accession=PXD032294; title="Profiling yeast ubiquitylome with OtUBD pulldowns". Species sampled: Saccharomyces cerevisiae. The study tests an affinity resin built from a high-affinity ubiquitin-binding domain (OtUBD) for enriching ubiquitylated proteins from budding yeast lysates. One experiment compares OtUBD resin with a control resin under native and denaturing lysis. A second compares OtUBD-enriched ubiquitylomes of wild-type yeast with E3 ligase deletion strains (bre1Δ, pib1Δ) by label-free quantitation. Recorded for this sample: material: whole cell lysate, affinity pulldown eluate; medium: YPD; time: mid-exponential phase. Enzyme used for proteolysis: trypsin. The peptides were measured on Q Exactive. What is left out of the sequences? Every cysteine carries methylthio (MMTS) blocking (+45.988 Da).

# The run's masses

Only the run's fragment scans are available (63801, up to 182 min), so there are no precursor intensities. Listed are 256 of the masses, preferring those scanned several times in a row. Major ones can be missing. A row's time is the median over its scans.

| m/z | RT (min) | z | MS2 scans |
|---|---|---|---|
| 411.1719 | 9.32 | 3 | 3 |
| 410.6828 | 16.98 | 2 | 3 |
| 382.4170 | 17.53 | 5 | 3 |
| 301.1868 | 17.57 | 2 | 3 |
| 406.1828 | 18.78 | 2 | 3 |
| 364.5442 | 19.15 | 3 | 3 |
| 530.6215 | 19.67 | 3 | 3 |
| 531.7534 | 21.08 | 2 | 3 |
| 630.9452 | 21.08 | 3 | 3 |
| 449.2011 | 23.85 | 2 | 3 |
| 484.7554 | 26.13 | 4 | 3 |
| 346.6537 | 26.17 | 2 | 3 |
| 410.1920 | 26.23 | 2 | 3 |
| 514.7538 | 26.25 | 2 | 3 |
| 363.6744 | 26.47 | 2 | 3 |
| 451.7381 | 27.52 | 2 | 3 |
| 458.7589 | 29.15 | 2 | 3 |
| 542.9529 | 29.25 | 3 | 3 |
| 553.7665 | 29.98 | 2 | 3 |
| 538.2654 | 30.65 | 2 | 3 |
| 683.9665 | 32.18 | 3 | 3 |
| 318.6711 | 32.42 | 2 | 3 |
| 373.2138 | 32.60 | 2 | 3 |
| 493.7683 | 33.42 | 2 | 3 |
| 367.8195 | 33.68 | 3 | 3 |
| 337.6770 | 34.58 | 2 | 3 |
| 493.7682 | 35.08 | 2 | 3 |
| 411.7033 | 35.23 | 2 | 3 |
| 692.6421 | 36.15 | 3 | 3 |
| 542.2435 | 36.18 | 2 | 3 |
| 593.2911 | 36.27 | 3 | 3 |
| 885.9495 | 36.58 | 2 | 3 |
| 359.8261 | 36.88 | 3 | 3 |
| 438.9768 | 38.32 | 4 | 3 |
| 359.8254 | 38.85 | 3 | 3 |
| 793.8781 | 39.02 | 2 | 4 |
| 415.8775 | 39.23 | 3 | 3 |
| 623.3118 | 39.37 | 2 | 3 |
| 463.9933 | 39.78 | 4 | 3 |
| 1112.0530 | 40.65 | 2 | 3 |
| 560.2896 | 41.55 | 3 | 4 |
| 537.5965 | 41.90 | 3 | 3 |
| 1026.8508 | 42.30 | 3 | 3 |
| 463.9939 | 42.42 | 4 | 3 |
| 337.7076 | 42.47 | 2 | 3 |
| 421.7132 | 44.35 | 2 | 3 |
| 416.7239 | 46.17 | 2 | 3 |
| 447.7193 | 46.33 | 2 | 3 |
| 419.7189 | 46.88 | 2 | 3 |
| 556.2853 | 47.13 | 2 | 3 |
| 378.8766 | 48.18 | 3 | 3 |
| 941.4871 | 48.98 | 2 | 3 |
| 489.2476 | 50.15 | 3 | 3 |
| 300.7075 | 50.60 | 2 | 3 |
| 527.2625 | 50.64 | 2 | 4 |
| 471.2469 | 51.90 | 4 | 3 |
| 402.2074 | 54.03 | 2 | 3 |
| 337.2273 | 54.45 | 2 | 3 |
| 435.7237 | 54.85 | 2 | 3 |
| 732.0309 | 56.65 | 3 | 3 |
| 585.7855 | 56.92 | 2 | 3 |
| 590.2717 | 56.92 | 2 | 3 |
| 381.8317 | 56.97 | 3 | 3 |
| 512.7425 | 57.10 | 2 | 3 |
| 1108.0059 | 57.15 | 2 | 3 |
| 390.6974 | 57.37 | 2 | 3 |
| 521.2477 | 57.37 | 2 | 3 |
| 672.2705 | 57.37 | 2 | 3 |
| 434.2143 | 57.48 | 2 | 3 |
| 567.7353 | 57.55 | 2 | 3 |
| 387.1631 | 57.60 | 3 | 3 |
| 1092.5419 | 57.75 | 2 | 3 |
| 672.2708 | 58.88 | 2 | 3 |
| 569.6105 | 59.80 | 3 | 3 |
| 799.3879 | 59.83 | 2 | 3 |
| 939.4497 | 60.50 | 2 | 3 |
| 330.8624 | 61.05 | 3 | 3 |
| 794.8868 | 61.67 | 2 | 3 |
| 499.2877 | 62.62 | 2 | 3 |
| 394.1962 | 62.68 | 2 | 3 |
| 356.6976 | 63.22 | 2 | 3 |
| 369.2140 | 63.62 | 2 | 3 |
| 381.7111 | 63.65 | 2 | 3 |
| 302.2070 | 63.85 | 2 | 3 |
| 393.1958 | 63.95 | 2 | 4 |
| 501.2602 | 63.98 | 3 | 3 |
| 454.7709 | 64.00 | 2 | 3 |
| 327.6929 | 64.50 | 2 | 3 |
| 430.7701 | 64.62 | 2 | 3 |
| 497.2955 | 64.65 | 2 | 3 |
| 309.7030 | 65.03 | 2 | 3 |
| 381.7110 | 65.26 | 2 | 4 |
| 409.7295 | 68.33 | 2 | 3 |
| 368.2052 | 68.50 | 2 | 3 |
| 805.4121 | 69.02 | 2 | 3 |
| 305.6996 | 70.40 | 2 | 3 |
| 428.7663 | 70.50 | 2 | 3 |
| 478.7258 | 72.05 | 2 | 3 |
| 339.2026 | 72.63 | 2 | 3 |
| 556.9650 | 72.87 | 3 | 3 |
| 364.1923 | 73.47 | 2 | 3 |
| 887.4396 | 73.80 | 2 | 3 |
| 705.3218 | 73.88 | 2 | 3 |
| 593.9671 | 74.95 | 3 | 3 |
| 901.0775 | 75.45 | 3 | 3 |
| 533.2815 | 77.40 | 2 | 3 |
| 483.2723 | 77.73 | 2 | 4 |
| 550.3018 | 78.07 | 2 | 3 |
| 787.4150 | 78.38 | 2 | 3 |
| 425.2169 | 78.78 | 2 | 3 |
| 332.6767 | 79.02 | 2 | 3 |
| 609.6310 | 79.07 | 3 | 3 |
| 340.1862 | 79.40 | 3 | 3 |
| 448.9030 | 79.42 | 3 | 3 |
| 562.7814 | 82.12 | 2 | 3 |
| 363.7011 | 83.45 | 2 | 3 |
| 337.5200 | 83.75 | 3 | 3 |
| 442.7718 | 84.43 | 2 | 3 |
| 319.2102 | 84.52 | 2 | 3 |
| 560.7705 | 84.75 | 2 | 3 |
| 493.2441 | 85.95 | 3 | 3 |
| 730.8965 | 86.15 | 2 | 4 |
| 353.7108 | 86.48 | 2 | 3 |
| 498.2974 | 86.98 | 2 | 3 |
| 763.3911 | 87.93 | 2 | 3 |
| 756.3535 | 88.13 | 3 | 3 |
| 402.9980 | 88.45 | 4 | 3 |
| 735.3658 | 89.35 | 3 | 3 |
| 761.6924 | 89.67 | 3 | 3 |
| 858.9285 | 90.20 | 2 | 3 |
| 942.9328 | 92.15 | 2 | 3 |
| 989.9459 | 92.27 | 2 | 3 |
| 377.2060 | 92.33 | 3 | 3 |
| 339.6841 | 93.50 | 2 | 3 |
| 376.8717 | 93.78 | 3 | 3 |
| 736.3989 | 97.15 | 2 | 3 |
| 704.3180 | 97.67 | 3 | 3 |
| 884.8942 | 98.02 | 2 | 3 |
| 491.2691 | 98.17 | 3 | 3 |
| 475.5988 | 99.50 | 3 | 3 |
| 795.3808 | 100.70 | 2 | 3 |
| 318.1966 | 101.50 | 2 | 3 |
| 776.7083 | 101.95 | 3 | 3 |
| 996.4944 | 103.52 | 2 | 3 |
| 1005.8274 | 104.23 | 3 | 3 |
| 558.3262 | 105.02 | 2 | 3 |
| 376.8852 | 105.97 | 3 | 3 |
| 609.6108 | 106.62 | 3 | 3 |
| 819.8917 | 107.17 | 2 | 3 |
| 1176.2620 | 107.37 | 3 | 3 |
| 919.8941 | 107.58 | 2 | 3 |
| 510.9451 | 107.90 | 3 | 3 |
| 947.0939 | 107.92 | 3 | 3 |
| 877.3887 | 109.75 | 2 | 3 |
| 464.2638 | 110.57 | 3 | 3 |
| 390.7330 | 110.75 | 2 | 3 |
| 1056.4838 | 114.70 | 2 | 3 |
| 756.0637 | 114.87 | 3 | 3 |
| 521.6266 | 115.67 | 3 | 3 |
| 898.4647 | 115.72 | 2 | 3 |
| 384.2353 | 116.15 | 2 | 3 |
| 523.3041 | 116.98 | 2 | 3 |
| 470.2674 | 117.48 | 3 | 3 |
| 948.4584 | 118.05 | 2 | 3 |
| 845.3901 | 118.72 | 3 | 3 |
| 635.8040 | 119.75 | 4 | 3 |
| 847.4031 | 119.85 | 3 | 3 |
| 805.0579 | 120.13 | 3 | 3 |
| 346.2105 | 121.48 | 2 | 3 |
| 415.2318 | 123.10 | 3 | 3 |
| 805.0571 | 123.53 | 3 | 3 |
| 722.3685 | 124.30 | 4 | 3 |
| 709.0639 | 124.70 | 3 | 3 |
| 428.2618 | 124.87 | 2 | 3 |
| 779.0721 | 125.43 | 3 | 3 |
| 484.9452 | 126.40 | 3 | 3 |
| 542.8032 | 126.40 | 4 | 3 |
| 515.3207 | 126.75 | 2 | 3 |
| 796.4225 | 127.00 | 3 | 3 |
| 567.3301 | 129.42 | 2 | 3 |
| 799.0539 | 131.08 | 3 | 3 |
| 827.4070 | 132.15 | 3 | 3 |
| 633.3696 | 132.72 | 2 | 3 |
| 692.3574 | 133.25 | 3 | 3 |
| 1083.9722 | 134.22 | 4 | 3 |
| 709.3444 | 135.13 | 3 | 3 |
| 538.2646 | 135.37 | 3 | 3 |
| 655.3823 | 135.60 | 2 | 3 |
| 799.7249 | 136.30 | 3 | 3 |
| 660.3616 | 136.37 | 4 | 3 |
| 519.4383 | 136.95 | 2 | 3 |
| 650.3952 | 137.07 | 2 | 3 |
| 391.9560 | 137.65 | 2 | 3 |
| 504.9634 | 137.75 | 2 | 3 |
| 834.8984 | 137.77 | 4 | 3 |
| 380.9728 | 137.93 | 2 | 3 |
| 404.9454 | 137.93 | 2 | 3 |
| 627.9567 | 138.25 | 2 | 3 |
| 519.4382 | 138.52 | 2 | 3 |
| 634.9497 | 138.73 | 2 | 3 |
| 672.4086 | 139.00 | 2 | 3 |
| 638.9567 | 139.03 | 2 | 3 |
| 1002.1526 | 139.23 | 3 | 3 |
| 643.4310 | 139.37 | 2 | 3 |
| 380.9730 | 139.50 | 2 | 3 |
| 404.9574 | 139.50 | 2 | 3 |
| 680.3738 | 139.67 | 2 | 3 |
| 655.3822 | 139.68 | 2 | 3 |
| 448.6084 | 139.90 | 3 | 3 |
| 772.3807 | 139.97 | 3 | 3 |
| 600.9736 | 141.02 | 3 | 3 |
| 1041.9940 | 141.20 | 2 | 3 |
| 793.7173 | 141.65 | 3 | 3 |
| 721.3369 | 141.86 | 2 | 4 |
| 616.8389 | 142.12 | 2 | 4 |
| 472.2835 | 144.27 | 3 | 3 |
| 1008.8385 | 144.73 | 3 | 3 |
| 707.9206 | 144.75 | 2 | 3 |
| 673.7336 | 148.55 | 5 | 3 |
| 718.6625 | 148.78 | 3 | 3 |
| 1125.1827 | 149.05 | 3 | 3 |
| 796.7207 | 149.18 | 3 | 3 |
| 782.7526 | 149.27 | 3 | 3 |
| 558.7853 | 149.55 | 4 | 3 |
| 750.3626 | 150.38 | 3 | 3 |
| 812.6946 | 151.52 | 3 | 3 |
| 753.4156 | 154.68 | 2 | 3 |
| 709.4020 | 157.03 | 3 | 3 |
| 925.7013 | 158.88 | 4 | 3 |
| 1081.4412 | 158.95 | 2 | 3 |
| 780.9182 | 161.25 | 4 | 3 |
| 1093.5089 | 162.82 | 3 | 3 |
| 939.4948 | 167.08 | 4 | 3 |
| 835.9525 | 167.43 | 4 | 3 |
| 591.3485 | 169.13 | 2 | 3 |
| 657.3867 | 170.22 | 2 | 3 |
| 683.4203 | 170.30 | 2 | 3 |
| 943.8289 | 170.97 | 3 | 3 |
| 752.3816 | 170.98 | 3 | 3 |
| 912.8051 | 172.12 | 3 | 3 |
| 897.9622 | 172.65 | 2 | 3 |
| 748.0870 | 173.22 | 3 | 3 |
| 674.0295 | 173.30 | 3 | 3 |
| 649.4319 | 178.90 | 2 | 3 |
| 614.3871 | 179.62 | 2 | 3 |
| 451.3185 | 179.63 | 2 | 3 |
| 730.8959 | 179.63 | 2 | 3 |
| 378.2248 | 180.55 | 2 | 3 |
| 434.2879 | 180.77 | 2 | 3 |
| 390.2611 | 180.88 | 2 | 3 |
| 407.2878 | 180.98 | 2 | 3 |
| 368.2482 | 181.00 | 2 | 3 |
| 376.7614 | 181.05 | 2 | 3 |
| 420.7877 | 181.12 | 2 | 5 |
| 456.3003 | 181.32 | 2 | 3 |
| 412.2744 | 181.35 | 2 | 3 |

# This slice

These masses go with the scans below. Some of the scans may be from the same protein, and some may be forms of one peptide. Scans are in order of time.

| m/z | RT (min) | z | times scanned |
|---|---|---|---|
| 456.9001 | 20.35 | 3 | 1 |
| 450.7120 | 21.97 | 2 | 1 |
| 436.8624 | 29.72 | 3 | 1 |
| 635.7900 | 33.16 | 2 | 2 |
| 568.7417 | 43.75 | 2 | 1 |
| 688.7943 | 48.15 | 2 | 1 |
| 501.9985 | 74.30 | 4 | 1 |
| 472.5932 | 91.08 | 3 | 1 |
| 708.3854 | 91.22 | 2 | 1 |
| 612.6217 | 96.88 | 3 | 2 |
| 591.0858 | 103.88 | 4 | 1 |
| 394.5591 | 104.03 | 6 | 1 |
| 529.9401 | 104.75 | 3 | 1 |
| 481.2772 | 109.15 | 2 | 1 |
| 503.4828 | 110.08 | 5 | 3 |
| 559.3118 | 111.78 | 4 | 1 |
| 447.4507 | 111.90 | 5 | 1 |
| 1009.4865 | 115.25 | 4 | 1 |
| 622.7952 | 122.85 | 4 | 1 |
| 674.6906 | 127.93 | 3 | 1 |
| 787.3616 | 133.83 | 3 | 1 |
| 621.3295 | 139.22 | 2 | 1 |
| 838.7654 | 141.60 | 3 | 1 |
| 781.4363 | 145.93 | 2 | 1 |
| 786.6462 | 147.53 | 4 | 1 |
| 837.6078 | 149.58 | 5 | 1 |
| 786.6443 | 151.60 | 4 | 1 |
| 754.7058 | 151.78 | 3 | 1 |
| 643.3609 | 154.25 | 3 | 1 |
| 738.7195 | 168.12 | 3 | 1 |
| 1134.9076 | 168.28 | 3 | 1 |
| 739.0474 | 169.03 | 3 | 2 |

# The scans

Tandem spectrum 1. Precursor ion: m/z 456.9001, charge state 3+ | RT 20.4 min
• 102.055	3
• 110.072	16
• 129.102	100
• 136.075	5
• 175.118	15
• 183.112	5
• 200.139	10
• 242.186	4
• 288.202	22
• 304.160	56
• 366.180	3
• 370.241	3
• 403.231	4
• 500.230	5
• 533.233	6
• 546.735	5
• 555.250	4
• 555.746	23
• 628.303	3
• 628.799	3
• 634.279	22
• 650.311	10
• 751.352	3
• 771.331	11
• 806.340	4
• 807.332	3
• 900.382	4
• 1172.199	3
Peptide call: LKQVEHTNDER (confidence 99%)
Protein: cAMP-dependent protein kinase type 3 (TPK3, P05986) (or a close relative)
Fragment ions: y1 175.118 | y2 304.160 | y4 533.233 | y5 634.279 | y6 771.331 | y7 900.382 | y8 2+ 500.230 | y10 2+ 628.303 | b2 242.186 | b3 370.241 | y9-H2O 2+ 555.250 | y9-NH3 2+ 555.746 | immonium E 102.055 | immonium H 110.072

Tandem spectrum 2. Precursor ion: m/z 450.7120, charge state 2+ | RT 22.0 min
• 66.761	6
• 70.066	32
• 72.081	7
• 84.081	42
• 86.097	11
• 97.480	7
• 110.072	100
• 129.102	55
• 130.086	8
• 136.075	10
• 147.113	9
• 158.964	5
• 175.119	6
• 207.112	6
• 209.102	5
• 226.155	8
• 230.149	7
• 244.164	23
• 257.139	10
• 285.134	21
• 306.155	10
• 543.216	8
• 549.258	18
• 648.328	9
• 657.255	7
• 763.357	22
Peptide call: HFEENPK (confidence 99%)
Protein: ATP-dependent RNA helicase DBP9 (DBP9, Q06218)
Fragment ions: y1 147.113 | y2 244.164 | y6 763.357 | b2 285.134 | b4 543.216 | b5 657.255 | y1-H2O 129.102 | y1-NH3 130.086 | y2-H2O 226.155 | a2 257.139 | immonium P 70.066 | immonium K-NH3 84.081 | immonium H 110.072

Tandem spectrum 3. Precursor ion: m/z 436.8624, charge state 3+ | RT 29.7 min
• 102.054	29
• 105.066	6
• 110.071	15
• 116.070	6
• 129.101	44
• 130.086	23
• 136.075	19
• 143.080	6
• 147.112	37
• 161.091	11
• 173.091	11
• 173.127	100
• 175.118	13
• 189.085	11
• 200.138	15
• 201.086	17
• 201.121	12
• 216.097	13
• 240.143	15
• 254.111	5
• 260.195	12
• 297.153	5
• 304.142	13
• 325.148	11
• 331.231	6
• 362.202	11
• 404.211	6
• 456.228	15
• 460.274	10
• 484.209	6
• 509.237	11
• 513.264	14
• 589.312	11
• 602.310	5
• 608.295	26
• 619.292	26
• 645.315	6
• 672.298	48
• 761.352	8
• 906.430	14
Peptide call: RM[Oxidation]EDGDEEALK (confidence 99%)
Protein: Arginine--tRNA ligase, cytoplasmic (YDR341C, Q05506)
Fragment ions: y1 147.112 | y2 260.195 | y3 331.231 | y4 460.274 | y5 589.312 | b2 304.142 | y1-H2O 129.101 | y1-NH3 130.086 | b2-CH4SO 240.143 | b4-CH4SO 484.209 | immonium E 102.054

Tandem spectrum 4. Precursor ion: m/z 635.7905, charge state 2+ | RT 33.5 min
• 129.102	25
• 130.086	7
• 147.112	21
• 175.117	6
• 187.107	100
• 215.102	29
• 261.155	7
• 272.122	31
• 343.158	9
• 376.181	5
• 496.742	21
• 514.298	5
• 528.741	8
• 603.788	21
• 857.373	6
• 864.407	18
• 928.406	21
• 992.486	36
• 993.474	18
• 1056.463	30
Peptide call: DVGAAM[Oxidation]DRYEK (confidence 99%)
Protein: Arginine--tRNA ligase, cytoplasmic (YDR341C, Q05506)
Fragment ions: y1 147.112 | y6 857.373 | y7 928.406 | y9 1056.463 | y9 2+ 528.741 | b2 215.102 | b3 272.122 | b4 343.158 | y1-H2O 129.102 | y1-NH3 130.086 | y9-CH4SO 2+ 496.742 | a2 187.107 | p-CH4SO 2+ 603.788

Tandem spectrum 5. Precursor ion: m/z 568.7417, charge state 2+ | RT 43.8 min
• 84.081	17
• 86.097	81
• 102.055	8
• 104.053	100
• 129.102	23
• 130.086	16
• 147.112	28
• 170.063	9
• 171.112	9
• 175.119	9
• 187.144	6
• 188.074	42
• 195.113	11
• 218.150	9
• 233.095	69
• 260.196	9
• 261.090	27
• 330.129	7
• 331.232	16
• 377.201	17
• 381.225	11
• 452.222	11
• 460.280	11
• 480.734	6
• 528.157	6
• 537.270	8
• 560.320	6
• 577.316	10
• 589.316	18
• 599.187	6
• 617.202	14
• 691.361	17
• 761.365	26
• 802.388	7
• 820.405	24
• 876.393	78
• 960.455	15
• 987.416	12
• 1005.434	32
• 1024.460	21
Relative to scan 3, the neutral mass is about 172.10 Da lighter. Shared peaks include scan 3's y1, y2, y3, y4 and y5.
Peptide call: MEDGDEEALK (confidence 99%)
Protein: Arginine--tRNA ligase, cytoplasmic (YDR341C, Q05506)
Fragment ions: y1 147.112 | y2 260.196 | y3 331.232 | y4 460.280 | y5 589.316 | y7 761.365 | y8 876.393 | y9 1005.434 | b2 261.090 | y1-H2O 129.102 | y1-NH3 130.086 | y9-H2O 987.416 | a2 233.095 | int(EEA) 330.129 | immonium K-NH3 84.081 | immonium L/I 86.097 | immonium E 102.055 | immonium M 104.053
Apparently also in the isolation window: LGM[Oxidation]ENSLTEK [z=2] - b2 171.112 | y3 377.201 | y5 577.316 | y6 691.361 | y7 820.405 | y9 1024.460

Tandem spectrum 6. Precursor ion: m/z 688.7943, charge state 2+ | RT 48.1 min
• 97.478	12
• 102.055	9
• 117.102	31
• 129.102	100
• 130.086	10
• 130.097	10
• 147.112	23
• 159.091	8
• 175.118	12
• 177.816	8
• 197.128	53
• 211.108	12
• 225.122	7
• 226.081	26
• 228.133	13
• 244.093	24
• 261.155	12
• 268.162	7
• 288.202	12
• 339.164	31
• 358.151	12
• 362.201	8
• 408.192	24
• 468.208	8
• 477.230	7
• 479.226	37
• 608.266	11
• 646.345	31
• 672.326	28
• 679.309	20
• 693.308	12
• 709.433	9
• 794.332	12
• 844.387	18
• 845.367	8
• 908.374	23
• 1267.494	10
Peptide call: unknown

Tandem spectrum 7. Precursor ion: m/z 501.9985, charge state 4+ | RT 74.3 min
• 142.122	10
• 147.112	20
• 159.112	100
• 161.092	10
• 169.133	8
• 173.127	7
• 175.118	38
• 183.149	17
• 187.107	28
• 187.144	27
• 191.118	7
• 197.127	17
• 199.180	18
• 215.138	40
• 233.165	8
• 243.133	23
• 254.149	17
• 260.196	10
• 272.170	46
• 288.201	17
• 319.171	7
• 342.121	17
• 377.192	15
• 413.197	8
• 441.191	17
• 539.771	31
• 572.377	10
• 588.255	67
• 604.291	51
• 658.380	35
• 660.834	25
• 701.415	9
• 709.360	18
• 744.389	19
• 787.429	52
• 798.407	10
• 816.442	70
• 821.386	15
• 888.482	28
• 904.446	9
Peptide call: M[Oxidation]GHVFPLETRPYNQGSR (confidence 99%)
Protein: Methylthioribose-1-phosphate isomerase (MRI1, Q06489)
Fragment ions: y1 175.118 | y3 319.171 | y7 821.386 | y9 2+ 539.771 | y10 2+ 604.291 | y11 2+ 660.834 | y12 2+ 709.360 | b3 342.121 | b4 441.191 | b5 588.255 | b4-CH4SO 377.192 | a4 413.197

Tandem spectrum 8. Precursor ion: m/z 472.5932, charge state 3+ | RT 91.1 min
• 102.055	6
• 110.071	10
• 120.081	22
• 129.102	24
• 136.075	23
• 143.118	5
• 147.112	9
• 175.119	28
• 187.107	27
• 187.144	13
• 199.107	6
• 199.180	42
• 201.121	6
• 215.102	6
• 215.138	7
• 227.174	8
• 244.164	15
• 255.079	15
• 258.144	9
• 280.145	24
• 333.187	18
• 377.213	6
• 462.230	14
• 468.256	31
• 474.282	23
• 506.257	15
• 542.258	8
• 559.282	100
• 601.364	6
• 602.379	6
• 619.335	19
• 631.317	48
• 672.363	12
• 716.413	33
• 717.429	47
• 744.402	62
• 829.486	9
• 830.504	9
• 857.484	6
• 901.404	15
Peptide call: RVPDYLLPESAR (confidence 99%)
Protein: ATP-dependent RNA helicase DBP9 (DBP9, Q06218)
Fragment ions: y1 175.119 | y3 333.187 | y4 462.230 | y5 559.282 | y5 2+ 280.145 | y6 672.363 | b4 468.256 | b5 631.317 | b6 744.402 | b7 857.484 | y5-NH3 542.258 | b2-NH3 2+ 120.081 | a7 829.486 | int(LL-CO) 199.180 | int(LL) 227.174 | immonium E 102.055 | immonium Y 136.075

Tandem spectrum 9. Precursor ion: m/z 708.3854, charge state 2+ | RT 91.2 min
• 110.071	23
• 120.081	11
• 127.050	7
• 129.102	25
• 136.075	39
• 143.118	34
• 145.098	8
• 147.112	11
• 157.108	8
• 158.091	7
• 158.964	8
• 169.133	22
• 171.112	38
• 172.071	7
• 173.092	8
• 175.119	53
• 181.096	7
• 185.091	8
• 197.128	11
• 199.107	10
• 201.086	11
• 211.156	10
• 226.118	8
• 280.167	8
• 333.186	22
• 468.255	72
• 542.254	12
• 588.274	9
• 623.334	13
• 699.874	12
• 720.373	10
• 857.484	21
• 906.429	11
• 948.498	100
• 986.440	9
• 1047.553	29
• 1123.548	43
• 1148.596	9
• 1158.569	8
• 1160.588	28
Same neutral mass as scan 8, in a different charge state and at about the same time. Shared peaks include that scan's b4, b7, y1 and y3.
Peptide call: RVPDYLLPESAR (confidence 90%)
Protein: ATP-dependent RNA helicase DBP9 (DBP9, Q06218)
Fragment ions: y1 175.119 | y3 333.186 | y10 1160.588 | b4 468.255 | b7 857.484 | y1-H2O 157.108 | y1-NH3 158.091 | y5-NH3 542.254 | p-NH3 2+ 699.874 | int(VP-CO) 169.133 | int(VP) 197.128 | immonium Y 136.075

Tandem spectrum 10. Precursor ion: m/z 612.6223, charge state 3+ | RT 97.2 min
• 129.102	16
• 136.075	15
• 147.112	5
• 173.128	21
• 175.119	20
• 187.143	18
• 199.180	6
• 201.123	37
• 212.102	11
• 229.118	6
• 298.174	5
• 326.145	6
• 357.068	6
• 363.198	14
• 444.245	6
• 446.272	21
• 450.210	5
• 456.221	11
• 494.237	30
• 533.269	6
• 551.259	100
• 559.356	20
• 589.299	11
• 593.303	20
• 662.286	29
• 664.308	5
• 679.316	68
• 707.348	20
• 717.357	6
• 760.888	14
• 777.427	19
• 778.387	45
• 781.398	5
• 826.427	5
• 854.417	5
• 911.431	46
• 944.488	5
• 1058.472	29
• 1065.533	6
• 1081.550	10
Peptide call: DLQHVNFGM[Oxidation]VQGMSTR (confidence 99%)
Protein: Arginine--tRNA ligase, cytoplasmic (YDR341C, Q05506)
Fragment ions: y1 175.119 | y3 363.198 | y5 551.259 | y6 679.316 | y7 778.387 | b2 229.118 | b4 494.237 | b5 593.303 | b6 707.348 | b7 854.417 | b8 911.431 | b8 2+ 456.221 | b9 1058.472 | y6-NH3 662.286 | a2 201.123

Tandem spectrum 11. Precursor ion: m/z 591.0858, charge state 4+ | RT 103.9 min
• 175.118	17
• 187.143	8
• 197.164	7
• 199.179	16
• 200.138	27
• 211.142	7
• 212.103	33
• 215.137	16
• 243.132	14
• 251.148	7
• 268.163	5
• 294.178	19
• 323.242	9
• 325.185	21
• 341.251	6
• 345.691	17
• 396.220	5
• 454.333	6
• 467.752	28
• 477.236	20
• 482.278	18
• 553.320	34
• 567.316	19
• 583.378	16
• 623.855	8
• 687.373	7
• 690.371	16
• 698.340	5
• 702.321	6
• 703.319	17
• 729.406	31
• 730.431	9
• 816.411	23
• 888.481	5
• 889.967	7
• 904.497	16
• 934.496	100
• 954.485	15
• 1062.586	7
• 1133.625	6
Peptide call: KVIIEFSSPNIAKPFHAGHLR (confidence 99%)
Protein: Arginine--tRNA ligase, cytoplasmic (YDR341C, Q05506)
Fragment ions: y1 175.118 | y4 482.278 | y5 553.320 | y6 690.371 | y6 2+ 345.691 | y8 934.496 | y8 2+ 467.752 | y9 1062.586 | y10 1133.625 | y10 2+ 567.316 | y11 2+ 623.855 | y13 2+ 729.406 | y16 2+ 889.967 | y17 2+ 954.485 | b3 341.251 | b4 454.333 | b5 583.378 | b6 730.431 | b8 904.497 | b2-NH3 211.142 | b3-H2O 323.242 | int(AK) 200.138 | int(PN) 212.103 | int(IE-CO) 215.137 | int(IE) 243.132 | int(HL) 251.148 | int(PNI) 325.185 | int(PNIA) 396.220

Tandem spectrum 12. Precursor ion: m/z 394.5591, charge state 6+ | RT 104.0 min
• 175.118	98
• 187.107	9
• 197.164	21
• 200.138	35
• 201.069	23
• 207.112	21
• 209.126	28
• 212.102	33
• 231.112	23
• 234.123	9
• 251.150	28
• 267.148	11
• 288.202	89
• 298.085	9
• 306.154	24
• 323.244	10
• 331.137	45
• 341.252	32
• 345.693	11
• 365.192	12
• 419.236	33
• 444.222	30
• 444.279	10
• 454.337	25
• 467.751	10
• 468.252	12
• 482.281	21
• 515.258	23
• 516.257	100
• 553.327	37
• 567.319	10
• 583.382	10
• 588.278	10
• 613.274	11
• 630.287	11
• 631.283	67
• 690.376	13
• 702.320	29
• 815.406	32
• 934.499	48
Peptide call: KVIIEFSSPNIAKPFHAGHLR as its M+1 isotope (confidence 98%)
Protein: Arginine--tRNA ligase, cytoplasmic (YDR341C, Q05506)
Fragment ions: y1 175.118 | y2 288.202 | y4 482.281 | y5 553.327 | y6 690.376 | y6 2+ 345.693 | y8 934.499 | y8 2+ 467.751 | y10 2+ 567.319 | b3 341.252 | b4 454.337 | b5 583.382 | b3-H2O 323.244 | y8 2+ isotope 468.252

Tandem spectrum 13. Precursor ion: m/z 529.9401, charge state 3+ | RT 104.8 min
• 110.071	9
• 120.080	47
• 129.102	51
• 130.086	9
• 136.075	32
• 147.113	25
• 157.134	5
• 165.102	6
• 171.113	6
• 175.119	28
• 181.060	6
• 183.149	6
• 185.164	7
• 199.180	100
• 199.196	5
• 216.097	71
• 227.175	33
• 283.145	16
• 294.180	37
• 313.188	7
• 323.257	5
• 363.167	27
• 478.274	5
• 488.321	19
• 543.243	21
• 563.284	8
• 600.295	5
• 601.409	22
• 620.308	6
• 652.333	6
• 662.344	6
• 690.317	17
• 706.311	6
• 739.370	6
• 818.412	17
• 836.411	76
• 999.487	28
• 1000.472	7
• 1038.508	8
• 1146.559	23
Peptide call: LLSQFYPSKDDFK (confidence 99%)
Protein: Initiation-specific alpha-1,6-mannosyltransferase (OCH1, P31755)
Fragment ions: y1 147.113 | y2 294.180 | y5 652.333 | y6 739.370 | y7 836.411 | y8 999.487 | y9 1146.559 | b2 227.175 | y1-H2O 129.102 | y1-NH3 130.086 | y7-H2O 818.412 | a2 199.180 | int(SQ) 216.097 | int(PSK) 313.188 | int(SQF) 363.167 | int(PSKDD) 543.243 | immonium F 120.080 | immonium Y 136.075

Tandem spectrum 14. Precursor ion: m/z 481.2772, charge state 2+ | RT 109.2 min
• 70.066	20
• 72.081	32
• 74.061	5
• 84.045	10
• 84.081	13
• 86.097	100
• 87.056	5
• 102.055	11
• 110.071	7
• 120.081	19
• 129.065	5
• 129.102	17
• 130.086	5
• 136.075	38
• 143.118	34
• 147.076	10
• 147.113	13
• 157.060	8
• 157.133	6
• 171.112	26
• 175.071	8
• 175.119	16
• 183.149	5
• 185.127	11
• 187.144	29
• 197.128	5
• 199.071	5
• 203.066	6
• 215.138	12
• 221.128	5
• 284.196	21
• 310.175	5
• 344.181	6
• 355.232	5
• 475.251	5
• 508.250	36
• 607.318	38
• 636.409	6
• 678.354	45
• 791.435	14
Peptide call: GLLAVGFER (confidence 99%)
Protein: Arginine--tRNA ligase, cytoplasmic (YDR341C, Q05506)
Fragment ions: y1 175.119 | y4 508.250 | y5 607.318 | y6 678.354 | y7 791.435 | b2 171.112 | b3 284.196 | b4 355.232 | a2 143.118 | int(LA-CO) 157.133 | int(LA) 185.127 | immonium V 72.081 | immonium E-H2O 84.045 | immonium L/I 86.097 | immonium E 102.055 | immonium F 120.081

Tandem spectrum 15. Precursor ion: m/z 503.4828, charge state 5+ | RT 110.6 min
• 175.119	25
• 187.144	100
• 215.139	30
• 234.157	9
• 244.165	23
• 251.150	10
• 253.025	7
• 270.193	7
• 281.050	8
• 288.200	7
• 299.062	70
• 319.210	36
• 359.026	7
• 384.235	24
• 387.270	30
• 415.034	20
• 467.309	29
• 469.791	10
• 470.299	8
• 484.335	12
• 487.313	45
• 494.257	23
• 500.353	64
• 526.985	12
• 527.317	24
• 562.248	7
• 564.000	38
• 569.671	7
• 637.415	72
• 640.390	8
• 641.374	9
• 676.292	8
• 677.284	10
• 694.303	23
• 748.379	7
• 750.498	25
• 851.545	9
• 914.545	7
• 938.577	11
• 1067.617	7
Peptide call: no confident match

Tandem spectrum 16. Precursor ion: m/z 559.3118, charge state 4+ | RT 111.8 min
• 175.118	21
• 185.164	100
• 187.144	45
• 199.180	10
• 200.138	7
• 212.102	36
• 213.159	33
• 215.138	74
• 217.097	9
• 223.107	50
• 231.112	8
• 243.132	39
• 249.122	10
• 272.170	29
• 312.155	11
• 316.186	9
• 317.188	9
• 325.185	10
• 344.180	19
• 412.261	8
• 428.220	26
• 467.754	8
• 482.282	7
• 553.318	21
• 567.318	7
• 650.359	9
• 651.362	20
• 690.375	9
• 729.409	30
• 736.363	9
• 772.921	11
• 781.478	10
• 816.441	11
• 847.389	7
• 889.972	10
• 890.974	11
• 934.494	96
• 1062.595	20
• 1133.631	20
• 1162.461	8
Peptide call: VIIEFSSPNIAKPFHAGHLR as its M+1 isotope (confidence 99%)
Protein: Arginine--tRNA ligase, cytoplasmic (YDR341C, Q05506)
Fragment ions: y1 175.118 | y4 482.282 | y5 553.318 | y6 690.375 | y8 934.494 | y8 2+ 467.754 | y9 1062.595 | y10 1133.631 | y10 2+ 567.318 | y13 2+ 729.409 | y14 2+ 772.921 | y15 2+ 816.441 | y16 2+ 889.972 | b2 213.159 | b12 2+ 650.359 | a2 185.164 | int(AK) 200.138 | int(PN) 212.102 | int(IE-CO) 215.138 | int(IE) 243.132 | int(PNI) 325.185

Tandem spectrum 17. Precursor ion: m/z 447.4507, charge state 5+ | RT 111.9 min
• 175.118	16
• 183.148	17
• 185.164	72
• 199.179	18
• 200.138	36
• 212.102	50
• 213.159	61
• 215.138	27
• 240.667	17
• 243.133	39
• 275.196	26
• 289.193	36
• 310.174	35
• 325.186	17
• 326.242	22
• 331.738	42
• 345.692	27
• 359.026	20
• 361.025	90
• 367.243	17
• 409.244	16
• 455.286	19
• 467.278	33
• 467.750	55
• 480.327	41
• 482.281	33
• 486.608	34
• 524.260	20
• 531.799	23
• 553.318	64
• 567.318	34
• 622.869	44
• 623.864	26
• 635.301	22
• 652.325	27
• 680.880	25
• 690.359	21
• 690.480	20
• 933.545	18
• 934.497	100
Against scan 11, the neutral mass is about 128.10 Da lighter. The peaks in common include scan 11's y1, y4, y5, y6 2+, y8, y8 2+, y10 2+ and y11 2+. Moved by the same mass: scan 11's b3 to 213.159 (b2 here), b4 to 326.242 (b3 here), b5 to 455.286 (b4 here).
Peptide call: VIIEFSSPNIAKPFHAGHLR (confidence 99%)
Protein: Arginine--tRNA ligase, cytoplasmic (YDR341C, Q05506)
Fragment ions: y1 175.118 | y4 482.281 | y5 553.318 | y6 2+ 345.692 | y8 934.497 | y8 2+ 467.750 | y9 2+ 531.799 | y10 2+ 567.318 | y11 2+ 623.864 | y12 2+ 680.880 | y13 3+ 486.608 | b2 213.159 | b3 326.242 | b4 455.286 | a2 185.164 | int(AK) 200.138 | int(PN) 212.102 | int(IE-CO) 215.138 | int(IE) 243.133 | int(PNI) 325.186

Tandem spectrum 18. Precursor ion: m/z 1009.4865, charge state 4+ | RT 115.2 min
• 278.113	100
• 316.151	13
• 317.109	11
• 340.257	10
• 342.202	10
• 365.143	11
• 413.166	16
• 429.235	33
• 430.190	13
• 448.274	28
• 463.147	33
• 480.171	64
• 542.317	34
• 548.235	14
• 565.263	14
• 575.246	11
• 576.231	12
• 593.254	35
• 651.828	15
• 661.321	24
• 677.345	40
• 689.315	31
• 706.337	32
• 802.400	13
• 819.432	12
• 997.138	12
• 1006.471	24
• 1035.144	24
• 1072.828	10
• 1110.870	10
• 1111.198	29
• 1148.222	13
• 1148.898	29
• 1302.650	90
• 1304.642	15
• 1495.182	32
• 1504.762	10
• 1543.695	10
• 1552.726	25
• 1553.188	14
Peptide call: YNSDILLINPNLNKNDEEGSESATTPAKDVDNDTLSK (confidence 90%)
Protein: Initiation-specific alpha-1,6-mannosyltransferase (OCH1, P31755)
Fragment ions: y4 448.274 | y6 677.345 | y9 1006.471 | y12 1302.650 | y12 2+ 651.828 | y14 1504.762 | y28 2+ 1495.182 | y28 3+ 997.138 | y29 3+ 1035.144 | y30 3+ 1072.828 | y32 3+ 1148.222 | b2 278.113 | b3 365.143 | b4 480.171 | b5 593.254 | b6 706.337 | b7 819.432 | y29-NH3 2+ 1543.695 | b4-NH3 463.147 | b5-H2O 575.246 | b5-NH3 576.231 | b6-NH3 689.315 | b7-NH3 802.400 | a5 565.263 | int(SDI) 316.151 | int(NSD) 317.109 | int(ILL) 340.257 | int(DIL) 342.202 | int(SDIL) 429.235 | int(NSDI) 430.190

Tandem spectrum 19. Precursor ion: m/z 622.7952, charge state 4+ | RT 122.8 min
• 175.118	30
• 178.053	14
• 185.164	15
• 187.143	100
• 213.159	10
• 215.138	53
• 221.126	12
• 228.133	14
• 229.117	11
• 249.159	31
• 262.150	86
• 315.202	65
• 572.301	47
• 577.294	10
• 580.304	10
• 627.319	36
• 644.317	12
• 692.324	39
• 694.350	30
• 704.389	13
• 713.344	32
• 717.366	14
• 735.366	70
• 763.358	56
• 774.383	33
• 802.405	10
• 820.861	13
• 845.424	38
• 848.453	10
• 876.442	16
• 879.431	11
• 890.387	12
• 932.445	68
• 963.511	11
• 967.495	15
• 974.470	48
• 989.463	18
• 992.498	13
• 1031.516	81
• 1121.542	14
Peptide call: KSVEGAYIDDSTTFEAFHLDSR (confidence 99%)
Protein: ATP-dependent RNA helicase DBP9 (DBP9, Q06218)
Fragment ions: y1 175.118 | y2 262.150 | y5 627.319 | y6 774.383 | y7 845.424 | y8 974.470 | y9 1121.542 | y14 2+ 820.861 | b3 315.202 | b6 572.301 | b7 735.366 | b8 848.453 | int(VE) 229.117

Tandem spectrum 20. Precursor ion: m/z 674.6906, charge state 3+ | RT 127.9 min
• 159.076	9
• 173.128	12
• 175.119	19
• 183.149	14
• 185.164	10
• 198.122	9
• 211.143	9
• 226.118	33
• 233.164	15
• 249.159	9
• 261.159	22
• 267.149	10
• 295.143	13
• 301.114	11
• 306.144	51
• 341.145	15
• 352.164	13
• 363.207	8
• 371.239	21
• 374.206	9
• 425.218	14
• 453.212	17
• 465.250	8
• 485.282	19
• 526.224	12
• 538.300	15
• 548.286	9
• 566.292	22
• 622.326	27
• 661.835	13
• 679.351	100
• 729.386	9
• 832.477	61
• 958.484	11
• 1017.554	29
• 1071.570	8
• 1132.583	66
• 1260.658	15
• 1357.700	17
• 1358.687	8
Peptide call: unassigned

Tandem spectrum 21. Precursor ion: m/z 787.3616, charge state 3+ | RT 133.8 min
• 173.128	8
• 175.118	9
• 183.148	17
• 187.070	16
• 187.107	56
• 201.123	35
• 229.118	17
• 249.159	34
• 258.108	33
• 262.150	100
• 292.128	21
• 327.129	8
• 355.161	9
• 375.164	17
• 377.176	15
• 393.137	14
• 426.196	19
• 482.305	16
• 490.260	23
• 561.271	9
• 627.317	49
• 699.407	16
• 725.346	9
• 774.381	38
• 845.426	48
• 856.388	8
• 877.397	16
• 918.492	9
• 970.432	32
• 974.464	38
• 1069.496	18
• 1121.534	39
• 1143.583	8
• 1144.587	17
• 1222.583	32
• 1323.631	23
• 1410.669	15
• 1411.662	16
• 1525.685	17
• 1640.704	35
Compared with scan 19, the neutral mass is about 128.09 Da lighter. The peaks in common include that scan's y1, y2, y5, y6, y7, y8 and y9. Moved by the same mass: scan 19's b3 to 187.107 (b2 here).
Peptide call: SVEGAYIDDSTTFEAFHLDSR (confidence 99%)
Protein: ATP-dependent RNA helicase DBP9 (DBP9, Q06218)
Fragment ions: y1 175.118 | y2 262.150 | y3 377.176 | y4 490.260 | y5 627.317 | y6 774.381 | y7 845.426 | y8 974.464 | y9 1121.534 | y9 2+ 561.271 | y10 1222.583 | y11 1323.631 | y12 1410.669 | y13 1525.685 | y14 1640.704 | y15 2+ 877.397 | b2 187.107 | b4-H2O 355.161 | b5-H2O 426.196 | int(EG) 187.070 | int(VE-CO) 201.123 | int(VE) 229.118 | int(EGA) 258.108 | int(GAY) 292.128 | y12 isotope 1411.662

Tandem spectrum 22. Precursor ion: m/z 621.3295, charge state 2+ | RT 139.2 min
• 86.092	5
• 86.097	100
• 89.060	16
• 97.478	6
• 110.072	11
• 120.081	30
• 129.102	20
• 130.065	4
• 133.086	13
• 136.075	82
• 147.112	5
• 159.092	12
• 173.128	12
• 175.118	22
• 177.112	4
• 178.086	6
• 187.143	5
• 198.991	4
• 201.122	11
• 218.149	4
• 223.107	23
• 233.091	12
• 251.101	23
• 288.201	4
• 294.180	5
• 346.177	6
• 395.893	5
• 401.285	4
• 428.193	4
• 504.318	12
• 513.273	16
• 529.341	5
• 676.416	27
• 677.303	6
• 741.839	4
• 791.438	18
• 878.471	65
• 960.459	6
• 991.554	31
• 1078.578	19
Peptide call: YSLSDFQILR (confidence 99%)
Protein: cAMP-dependent protein kinase type 3 (TPK3, P05986)
Fragment ions: y1 175.118 | y2 288.201 | y3 401.285 | y4 529.341 | y5 676.416 | y6 791.438 | y7 878.471 | y8 991.554 | y9 1078.578 | b2 251.101 | b2-H2O 233.091 | b3-H2O 346.177 | a2 223.107 | int(SL-CO) 173.128 | int(SL) 201.122 | immonium L/I 86.097 | immonium F 120.081 | immonium Y 136.075

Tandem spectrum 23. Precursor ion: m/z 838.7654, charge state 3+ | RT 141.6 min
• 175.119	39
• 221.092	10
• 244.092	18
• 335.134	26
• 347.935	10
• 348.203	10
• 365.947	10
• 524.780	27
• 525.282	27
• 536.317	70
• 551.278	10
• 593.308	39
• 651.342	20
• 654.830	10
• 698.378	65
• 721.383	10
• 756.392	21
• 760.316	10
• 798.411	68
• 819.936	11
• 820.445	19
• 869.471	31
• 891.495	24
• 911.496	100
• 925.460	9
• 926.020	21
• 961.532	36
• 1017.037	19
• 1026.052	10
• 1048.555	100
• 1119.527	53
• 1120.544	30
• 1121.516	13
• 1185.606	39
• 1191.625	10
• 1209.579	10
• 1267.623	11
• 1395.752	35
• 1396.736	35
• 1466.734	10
Peptide call: YGNEEALVKDPIHHLFDVYVR (confidence 99%)
Protein: Arginine--tRNA ligase, cytoplasmic (YDR341C, Q05506)
Fragment ions: y1 175.119 | y4 536.317 | y5 651.342 | y6 798.411 | y7 911.496 | y8 1048.555 | y8 2+ 524.780 | y9 1185.606 | y9 2+ 593.308 | y11 1395.752 | y11 2+ 698.378 | y13 2+ 819.936 | y14 2+ 869.471 | y15 2+ 926.020 | y16 2+ 961.532 | y17 2+ 1026.052 | b2 221.092 | b3 335.134 | b10 1119.527 | b13 1466.734 | b7-NH3 760.316 | int(NE) 244.092 | int(PIH) 348.203 | y8 2+ isotope 525.282

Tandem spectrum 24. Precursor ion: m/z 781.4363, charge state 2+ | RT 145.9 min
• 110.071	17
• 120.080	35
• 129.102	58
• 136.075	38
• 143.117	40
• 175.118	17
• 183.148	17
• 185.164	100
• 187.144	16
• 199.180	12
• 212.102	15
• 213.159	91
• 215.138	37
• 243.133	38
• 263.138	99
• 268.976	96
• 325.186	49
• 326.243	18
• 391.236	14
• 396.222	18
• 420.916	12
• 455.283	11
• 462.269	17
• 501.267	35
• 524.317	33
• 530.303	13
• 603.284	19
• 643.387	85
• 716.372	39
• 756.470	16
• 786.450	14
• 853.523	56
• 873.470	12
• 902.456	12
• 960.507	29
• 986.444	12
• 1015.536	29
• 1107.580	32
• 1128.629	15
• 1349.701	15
Against scan 17, this peptide measures about 671.36 Da lighter. Recurring here: scan 17's b2, b3 and b4. Shifted by that mass: that scan's y8 to 263.138 (y2 here).
Peptide call: VIIEFSSPNIAKPF (confidence 99%)
Protein: Arginine--tRNA ligase, cytoplasmic (YDR341C, Q05506)
Fragment ions: y2 263.138 | y3 391.236 | y4 462.269 | y7 786.450 | y9 960.507 | y10 1107.580 | y12 1349.701 | b2 213.159 | b3 326.243 | b4 455.283 | b8 873.470 | a2 185.164 | int(PNI) 325.186 | int(PNIA) 396.222 | int(PNIAK) 524.317 | immonium F 120.080

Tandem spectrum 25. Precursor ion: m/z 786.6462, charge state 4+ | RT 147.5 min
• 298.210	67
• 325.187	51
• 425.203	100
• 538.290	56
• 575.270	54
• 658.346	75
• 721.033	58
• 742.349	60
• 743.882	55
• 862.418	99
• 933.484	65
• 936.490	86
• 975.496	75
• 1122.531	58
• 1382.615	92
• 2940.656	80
Peptide call: YAQIEHPEEVADLVGISAVM[Oxidation]IQDMQGKR (confidence 60%)
Protein: Arginine--tRNA ligase, cytoplasmic (YDR341C, Q05506), if the peptide is right
Fragment ions: y7 862.418 | y8 975.496 | y9 1122.531 | b6 742.349 | b12 1382.615

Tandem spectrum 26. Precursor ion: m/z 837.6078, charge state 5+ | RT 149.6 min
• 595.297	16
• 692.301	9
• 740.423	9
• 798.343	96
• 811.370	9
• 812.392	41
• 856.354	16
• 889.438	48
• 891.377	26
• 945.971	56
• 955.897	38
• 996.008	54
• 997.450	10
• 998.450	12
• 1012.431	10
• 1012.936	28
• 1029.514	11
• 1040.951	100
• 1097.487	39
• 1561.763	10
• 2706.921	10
Peptide call: NSKPSLLSSDEISHQPGLVIGIEADPDRDDWSEWYAR as its M+1 isotope (confidence 90%)
Protein: Initiation-specific alpha-1,6-mannosyltransferase (OCH1, P31755)
Fragment ions: y4 595.297 | y6 811.370 | y7 997.450 | y10 2+ 692.301 | y12 2+ 798.343 | y14 2+ 891.377 | y15 2+ 955.897 | y16 2+ 1012.431 | y17 2+ 1040.951 | y18 2+ 1097.487 | b7 740.423 | b10 1029.514 | b15 2+ 812.392 | b17 2+ 889.438 | b18 2+ 945.971 | y7 isotope 998.450 | y16 2+ isotope 1012.936

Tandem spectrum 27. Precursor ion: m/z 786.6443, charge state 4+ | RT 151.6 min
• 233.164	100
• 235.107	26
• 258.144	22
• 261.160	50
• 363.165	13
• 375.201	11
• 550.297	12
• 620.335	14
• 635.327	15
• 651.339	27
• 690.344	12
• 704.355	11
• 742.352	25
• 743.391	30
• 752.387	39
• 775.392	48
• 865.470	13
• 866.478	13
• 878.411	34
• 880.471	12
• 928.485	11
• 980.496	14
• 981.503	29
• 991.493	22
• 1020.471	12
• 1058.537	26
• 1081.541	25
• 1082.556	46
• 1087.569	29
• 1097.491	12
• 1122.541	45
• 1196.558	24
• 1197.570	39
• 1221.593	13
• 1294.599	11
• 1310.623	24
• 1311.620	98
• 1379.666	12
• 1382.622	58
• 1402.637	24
Peptide call: YAQIEHPEEVADLVGISAVMIQDM[Oxidation]QGKR (confidence 99%)
Protein: Arginine--tRNA ligase, cytoplasmic (YDR341C, Q05506)
Fragment ions: y5 635.327 | y7 878.411 | y8 991.493 | y9 1122.541 | y10 1221.593 | y12 1379.666 | y12 2+ 690.344 | y14 2+ 775.392 | y15 3+ 550.297 | b2 235.107 | b3 363.165 | b6 742.352 | b9 1097.491 | b10 1196.558 | b12 1382.622 | y9-CH4SO 1058.537 | y14-CH4SO 2+ 743.391 | int(GIS) 258.144

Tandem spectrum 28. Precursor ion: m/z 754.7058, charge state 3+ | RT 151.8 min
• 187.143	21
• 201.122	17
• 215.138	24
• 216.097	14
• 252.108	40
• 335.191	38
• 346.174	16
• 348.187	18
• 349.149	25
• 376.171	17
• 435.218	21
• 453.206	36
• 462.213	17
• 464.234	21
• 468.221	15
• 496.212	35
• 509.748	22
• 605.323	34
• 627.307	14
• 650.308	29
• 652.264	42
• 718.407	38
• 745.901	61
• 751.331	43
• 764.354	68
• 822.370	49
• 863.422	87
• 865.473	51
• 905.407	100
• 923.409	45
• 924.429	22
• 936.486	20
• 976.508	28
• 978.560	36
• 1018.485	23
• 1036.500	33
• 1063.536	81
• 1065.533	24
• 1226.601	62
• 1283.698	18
Peptide call: HNPTSDVATLYSLVNWESTK (confidence 99%)
Protein: Methylthioribose-1-phosphate isomerase (MRI1, Q06489)
Fragment ions: y3 335.191 | y4 464.234 | y5 650.308 | y6 764.354 | y7 863.422 | y8 976.508 | y9 1063.536 | y10 1226.601 | b2 252.108 | b6 652.264 | b7 751.331 | b7 2+ 376.171 | b8 822.370 | b9 923.409 | b9 2+ 462.213 | b10 1036.500 | b9-H2O 905.407 | b9-H2O 2+ 453.206 | b10-H2O 1018.485 | b10-H2O 2+ 509.748 | int(TL-CO) 187.143 | int(SL) 201.122 | int(TL) 215.138

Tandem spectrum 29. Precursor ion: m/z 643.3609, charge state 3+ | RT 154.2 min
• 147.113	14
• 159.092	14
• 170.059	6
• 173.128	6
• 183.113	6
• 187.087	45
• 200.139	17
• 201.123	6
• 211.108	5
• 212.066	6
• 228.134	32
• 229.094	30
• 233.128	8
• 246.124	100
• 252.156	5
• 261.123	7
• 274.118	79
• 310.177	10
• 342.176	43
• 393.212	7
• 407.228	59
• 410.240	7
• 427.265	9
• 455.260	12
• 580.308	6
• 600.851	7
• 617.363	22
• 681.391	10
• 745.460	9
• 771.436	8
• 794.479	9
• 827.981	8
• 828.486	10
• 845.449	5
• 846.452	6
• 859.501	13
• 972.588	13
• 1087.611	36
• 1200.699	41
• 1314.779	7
Peptide call: SWLNNIIDLNKPIPYK (confidence 99%)
Protein: Initiation-specific alpha-1,6-mannosyltransferase (OCH1, P31755)
Fragment ions: y1 147.113 | y2 310.177 | y3 407.228 | y5 617.363 | y6 745.460 | y7 859.501 | y8 972.588 | y9 1087.611 | y10 1200.699 | y10 2+ 600.851 | y13 2+ 771.436 | y14 2+ 827.981 | b2 274.118 | a2 246.124 | int(LN-CO) 200.139 | int(LN) 228.134 | int(NN) 229.094 | int(PY-CO) 233.128 | int(PY) 261.123 | int(LNN) 342.176 | int(LNNI) 455.260 | immonium W 159.092 | y14 2+ isotope 828.486

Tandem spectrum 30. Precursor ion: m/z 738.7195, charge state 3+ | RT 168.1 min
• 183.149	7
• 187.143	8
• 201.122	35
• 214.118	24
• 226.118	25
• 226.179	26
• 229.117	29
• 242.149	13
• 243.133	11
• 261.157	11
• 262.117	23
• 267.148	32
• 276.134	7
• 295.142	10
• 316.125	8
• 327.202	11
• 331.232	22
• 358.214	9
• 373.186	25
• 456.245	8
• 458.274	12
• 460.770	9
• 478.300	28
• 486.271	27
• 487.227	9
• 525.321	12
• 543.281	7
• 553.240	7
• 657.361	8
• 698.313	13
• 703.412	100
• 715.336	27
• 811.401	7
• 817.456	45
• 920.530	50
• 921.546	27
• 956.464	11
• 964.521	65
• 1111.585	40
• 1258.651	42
Peptide call: VEANGPFIQFFFNPQFLAK (confidence 99%)
Protein: Arginine--tRNA ligase, cytoplasmic (YDR341C, Q05506)
Fragment ions: y3 331.232 | y4 478.300 | y6 703.412 | y7 817.456 | y8 964.521 | y9 1111.585 | y10 1258.651 | b2 229.117 | b7 715.336 | b7-NH3 698.313 | b8-NH3 811.401 | a2 201.122 | int(PQ) 226.118 | int(IQ) 242.149 | int(FI) 261.157 | int(FN) 262.117 | int(FF-CO) 267.148 | int(QF) 276.134 | int(FF) 295.142 | int(PFI) 358.214 | int(PQF) 373.186 | int(PFIQ) 486.271 | int(FNPQ) 487.227

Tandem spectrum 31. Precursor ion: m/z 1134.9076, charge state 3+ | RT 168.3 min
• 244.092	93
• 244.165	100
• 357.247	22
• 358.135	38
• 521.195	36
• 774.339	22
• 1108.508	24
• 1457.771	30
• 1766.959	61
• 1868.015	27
Peptide call: NENYGTITSANEQITPVIFHNLIMDMVLPK (confidence 90%)
Protein: Vacuolar v-SNARE NYV1 (NYV1, Q12255)
Fragment ions: y2 244.165 | y3 357.247 | y12 1457.771 | y15 1766.959 | y16 1868.015 | b2 244.092 | b3 358.135 | b4 521.195 | b7-H2O 774.339

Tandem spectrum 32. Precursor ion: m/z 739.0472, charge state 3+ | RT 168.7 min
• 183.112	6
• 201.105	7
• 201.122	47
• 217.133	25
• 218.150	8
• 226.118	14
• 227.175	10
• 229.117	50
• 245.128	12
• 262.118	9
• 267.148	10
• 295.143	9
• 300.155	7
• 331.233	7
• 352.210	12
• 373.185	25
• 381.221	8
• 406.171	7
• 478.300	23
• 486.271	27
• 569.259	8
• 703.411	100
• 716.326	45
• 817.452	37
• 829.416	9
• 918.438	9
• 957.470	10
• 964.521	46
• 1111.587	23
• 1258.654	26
Against scan 30, this peptide measures about 0.98 Da heavier. Shared peaks include scan 30's b2, y3, y4, y6, y7, y8, y9 and y10. Moved by the same mass: that scan's b7 to 716.326.
Peptide call: VEAN[Deamidated]GPFIQFFFNPQFLAK (confidence 95%)
Protein: Arginine--tRNA ligase, cytoplasmic (YDR341C, Q05506)
Fragment ions: y2 218.150 | y3 331.233 | y4 478.300 | y6 703.411 | y6 2+ 352.210 | y7 817.452 | y8 964.521 | y9 1111.587 | y10 1258.654 | b2 229.117 | b3 300.155 | b6 569.259 | b7 716.326 | b8 829.416 | b9 957.470 | a2 201.122 | int(PF-CO) 217.133 | int(PQ) 226.118 | int(PF) 245.128 | int(FN) 262.118 | int(FF-CO) 267.148 | int(FF) 295.143 | int(PQF) 373.185 | int(PFIQ) 486.271

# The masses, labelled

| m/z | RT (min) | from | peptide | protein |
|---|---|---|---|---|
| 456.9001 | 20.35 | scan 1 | LKQVEHTNDER | TPK3 (or a close relative) |
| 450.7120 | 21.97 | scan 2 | HFEENPK | DBP9 |
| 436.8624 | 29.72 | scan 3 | RM[Oxidation]EDGDEEALK | YDR341C |
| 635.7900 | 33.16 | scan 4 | DVGAAM[Oxidation]DRYEK | YDR341C |
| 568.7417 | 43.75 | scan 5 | MEDGDEEALK | YDR341C |
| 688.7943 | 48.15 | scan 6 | unlabelled | - |
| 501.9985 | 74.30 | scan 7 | M[Oxidation]GHVFPLETRPYNQGSR | MRI1 |
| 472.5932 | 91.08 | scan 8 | RVPDYLLPESAR | DBP9 |
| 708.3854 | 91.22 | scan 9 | RVPDYLLPESAR | DBP9 |
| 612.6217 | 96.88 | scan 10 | DLQHVNFGM[Oxidation]VQGMSTR | YDR341C |
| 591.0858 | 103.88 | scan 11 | KVIIEFSSPNIAKPFHAGHLR | YDR341C |
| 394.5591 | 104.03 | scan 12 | KVIIEFSSPNIAKPFHAGHLR as its M+1 isotope | YDR341C |
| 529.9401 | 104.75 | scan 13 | LLSQFYPSKDDFK | OCH1 |
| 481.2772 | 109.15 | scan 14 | GLLAVGFER | YDR341C |
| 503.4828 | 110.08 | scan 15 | unlabelled | - |
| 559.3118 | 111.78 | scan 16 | VIIEFSSPNIAKPFHAGHLR as its M+1 isotope | YDR341C |
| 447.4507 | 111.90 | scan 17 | VIIEFSSPNIAKPFHAGHLR | YDR341C |
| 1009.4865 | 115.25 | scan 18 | YNSDILLINPNLNKNDEEGSESATTPAKDVDNDTLSK | OCH1 |
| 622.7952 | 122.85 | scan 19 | KSVEGAYIDDSTTFEAFHLDSR | DBP9 |
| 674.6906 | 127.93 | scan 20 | unlabelled | - |
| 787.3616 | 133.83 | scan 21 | SVEGAYIDDSTTFEAFHLDSR | DBP9 |
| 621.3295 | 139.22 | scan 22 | YSLSDFQILR | TPK3 |
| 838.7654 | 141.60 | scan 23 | YGNEEALVKDPIHHLFDVYVR | YDR341C |
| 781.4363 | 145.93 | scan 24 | VIIEFSSPNIAKPF | YDR341C |
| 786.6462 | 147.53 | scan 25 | YAQIEHPEEVADLVGISAVM[Oxidation]IQDMQGKR (uncertain) | YDR341C, if the peptide is right |
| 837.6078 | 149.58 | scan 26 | NSKPSLLSSDEISHQPGLVIGIEADPDRDDWSEWYAR as its M+1 isotope | OCH1 |
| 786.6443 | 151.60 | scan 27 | YAQIEHPEEVADLVGISAVMIQDM[Oxidation]QGKR | YDR341C |
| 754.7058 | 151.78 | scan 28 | HNPTSDVATLYSLVNWESTK | MRI1 |
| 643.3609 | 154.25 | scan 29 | SWLNNIIDLNKPIPYK | OCH1 |
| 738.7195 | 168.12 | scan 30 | VEANGPFIQFFFNPQFLAK | YDR341C |
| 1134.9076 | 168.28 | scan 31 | NENYGTITSANEQITPVIFHNLIMDMVLPK | NYV1 |
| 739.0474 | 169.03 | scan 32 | VEAN[Deamidated]GPFIQFFFNPQFLAK | YDR341C |

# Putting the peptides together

- Scans 1 and 22: 2 peptides of cAMP-dependent protein kinase type 3 (TPK3, P05986). These scans cover residues 83-92 and 127-137 of its 398 residues. 1 of the peptides could also come from a close relative.
- Scans 2, 8, 9, 19 and 21: 4 peptides of ATP-dependent RNA helicase DBP9 (DBP9, Q06218). These scans cover residues 6-27, 515-521 and 543-554 of its 594 residues.
- Scans 3, 4, 5, 10, 11, 12, 14, 16, 17, 23, 24, 27, 30 and 32: 11 peptides of Arginine--tRNA ligase, cytoplasmic (YDR341C, Q05506). These scans cover residues 103-121, 144-164, 197-226, 254-264, 351-361, 396-411 and 440-467 of its 607 residues. Scan 25 may belong here too.
- Scans 7 and 28: 2 peptides of Methylthioribose-1-phosphate isomerase (MRI1, Q06489). These scans cover residues 73-92 and 224-240 of its 411 residues.
- Scans 13, 18, 26 and 29: 4 peptides of Initiation-specific alpha-1,6-mannosyltransferase (OCH1, P31755). These scans cover residues 37-49, 205-257 and 362-398 of its 480 residues.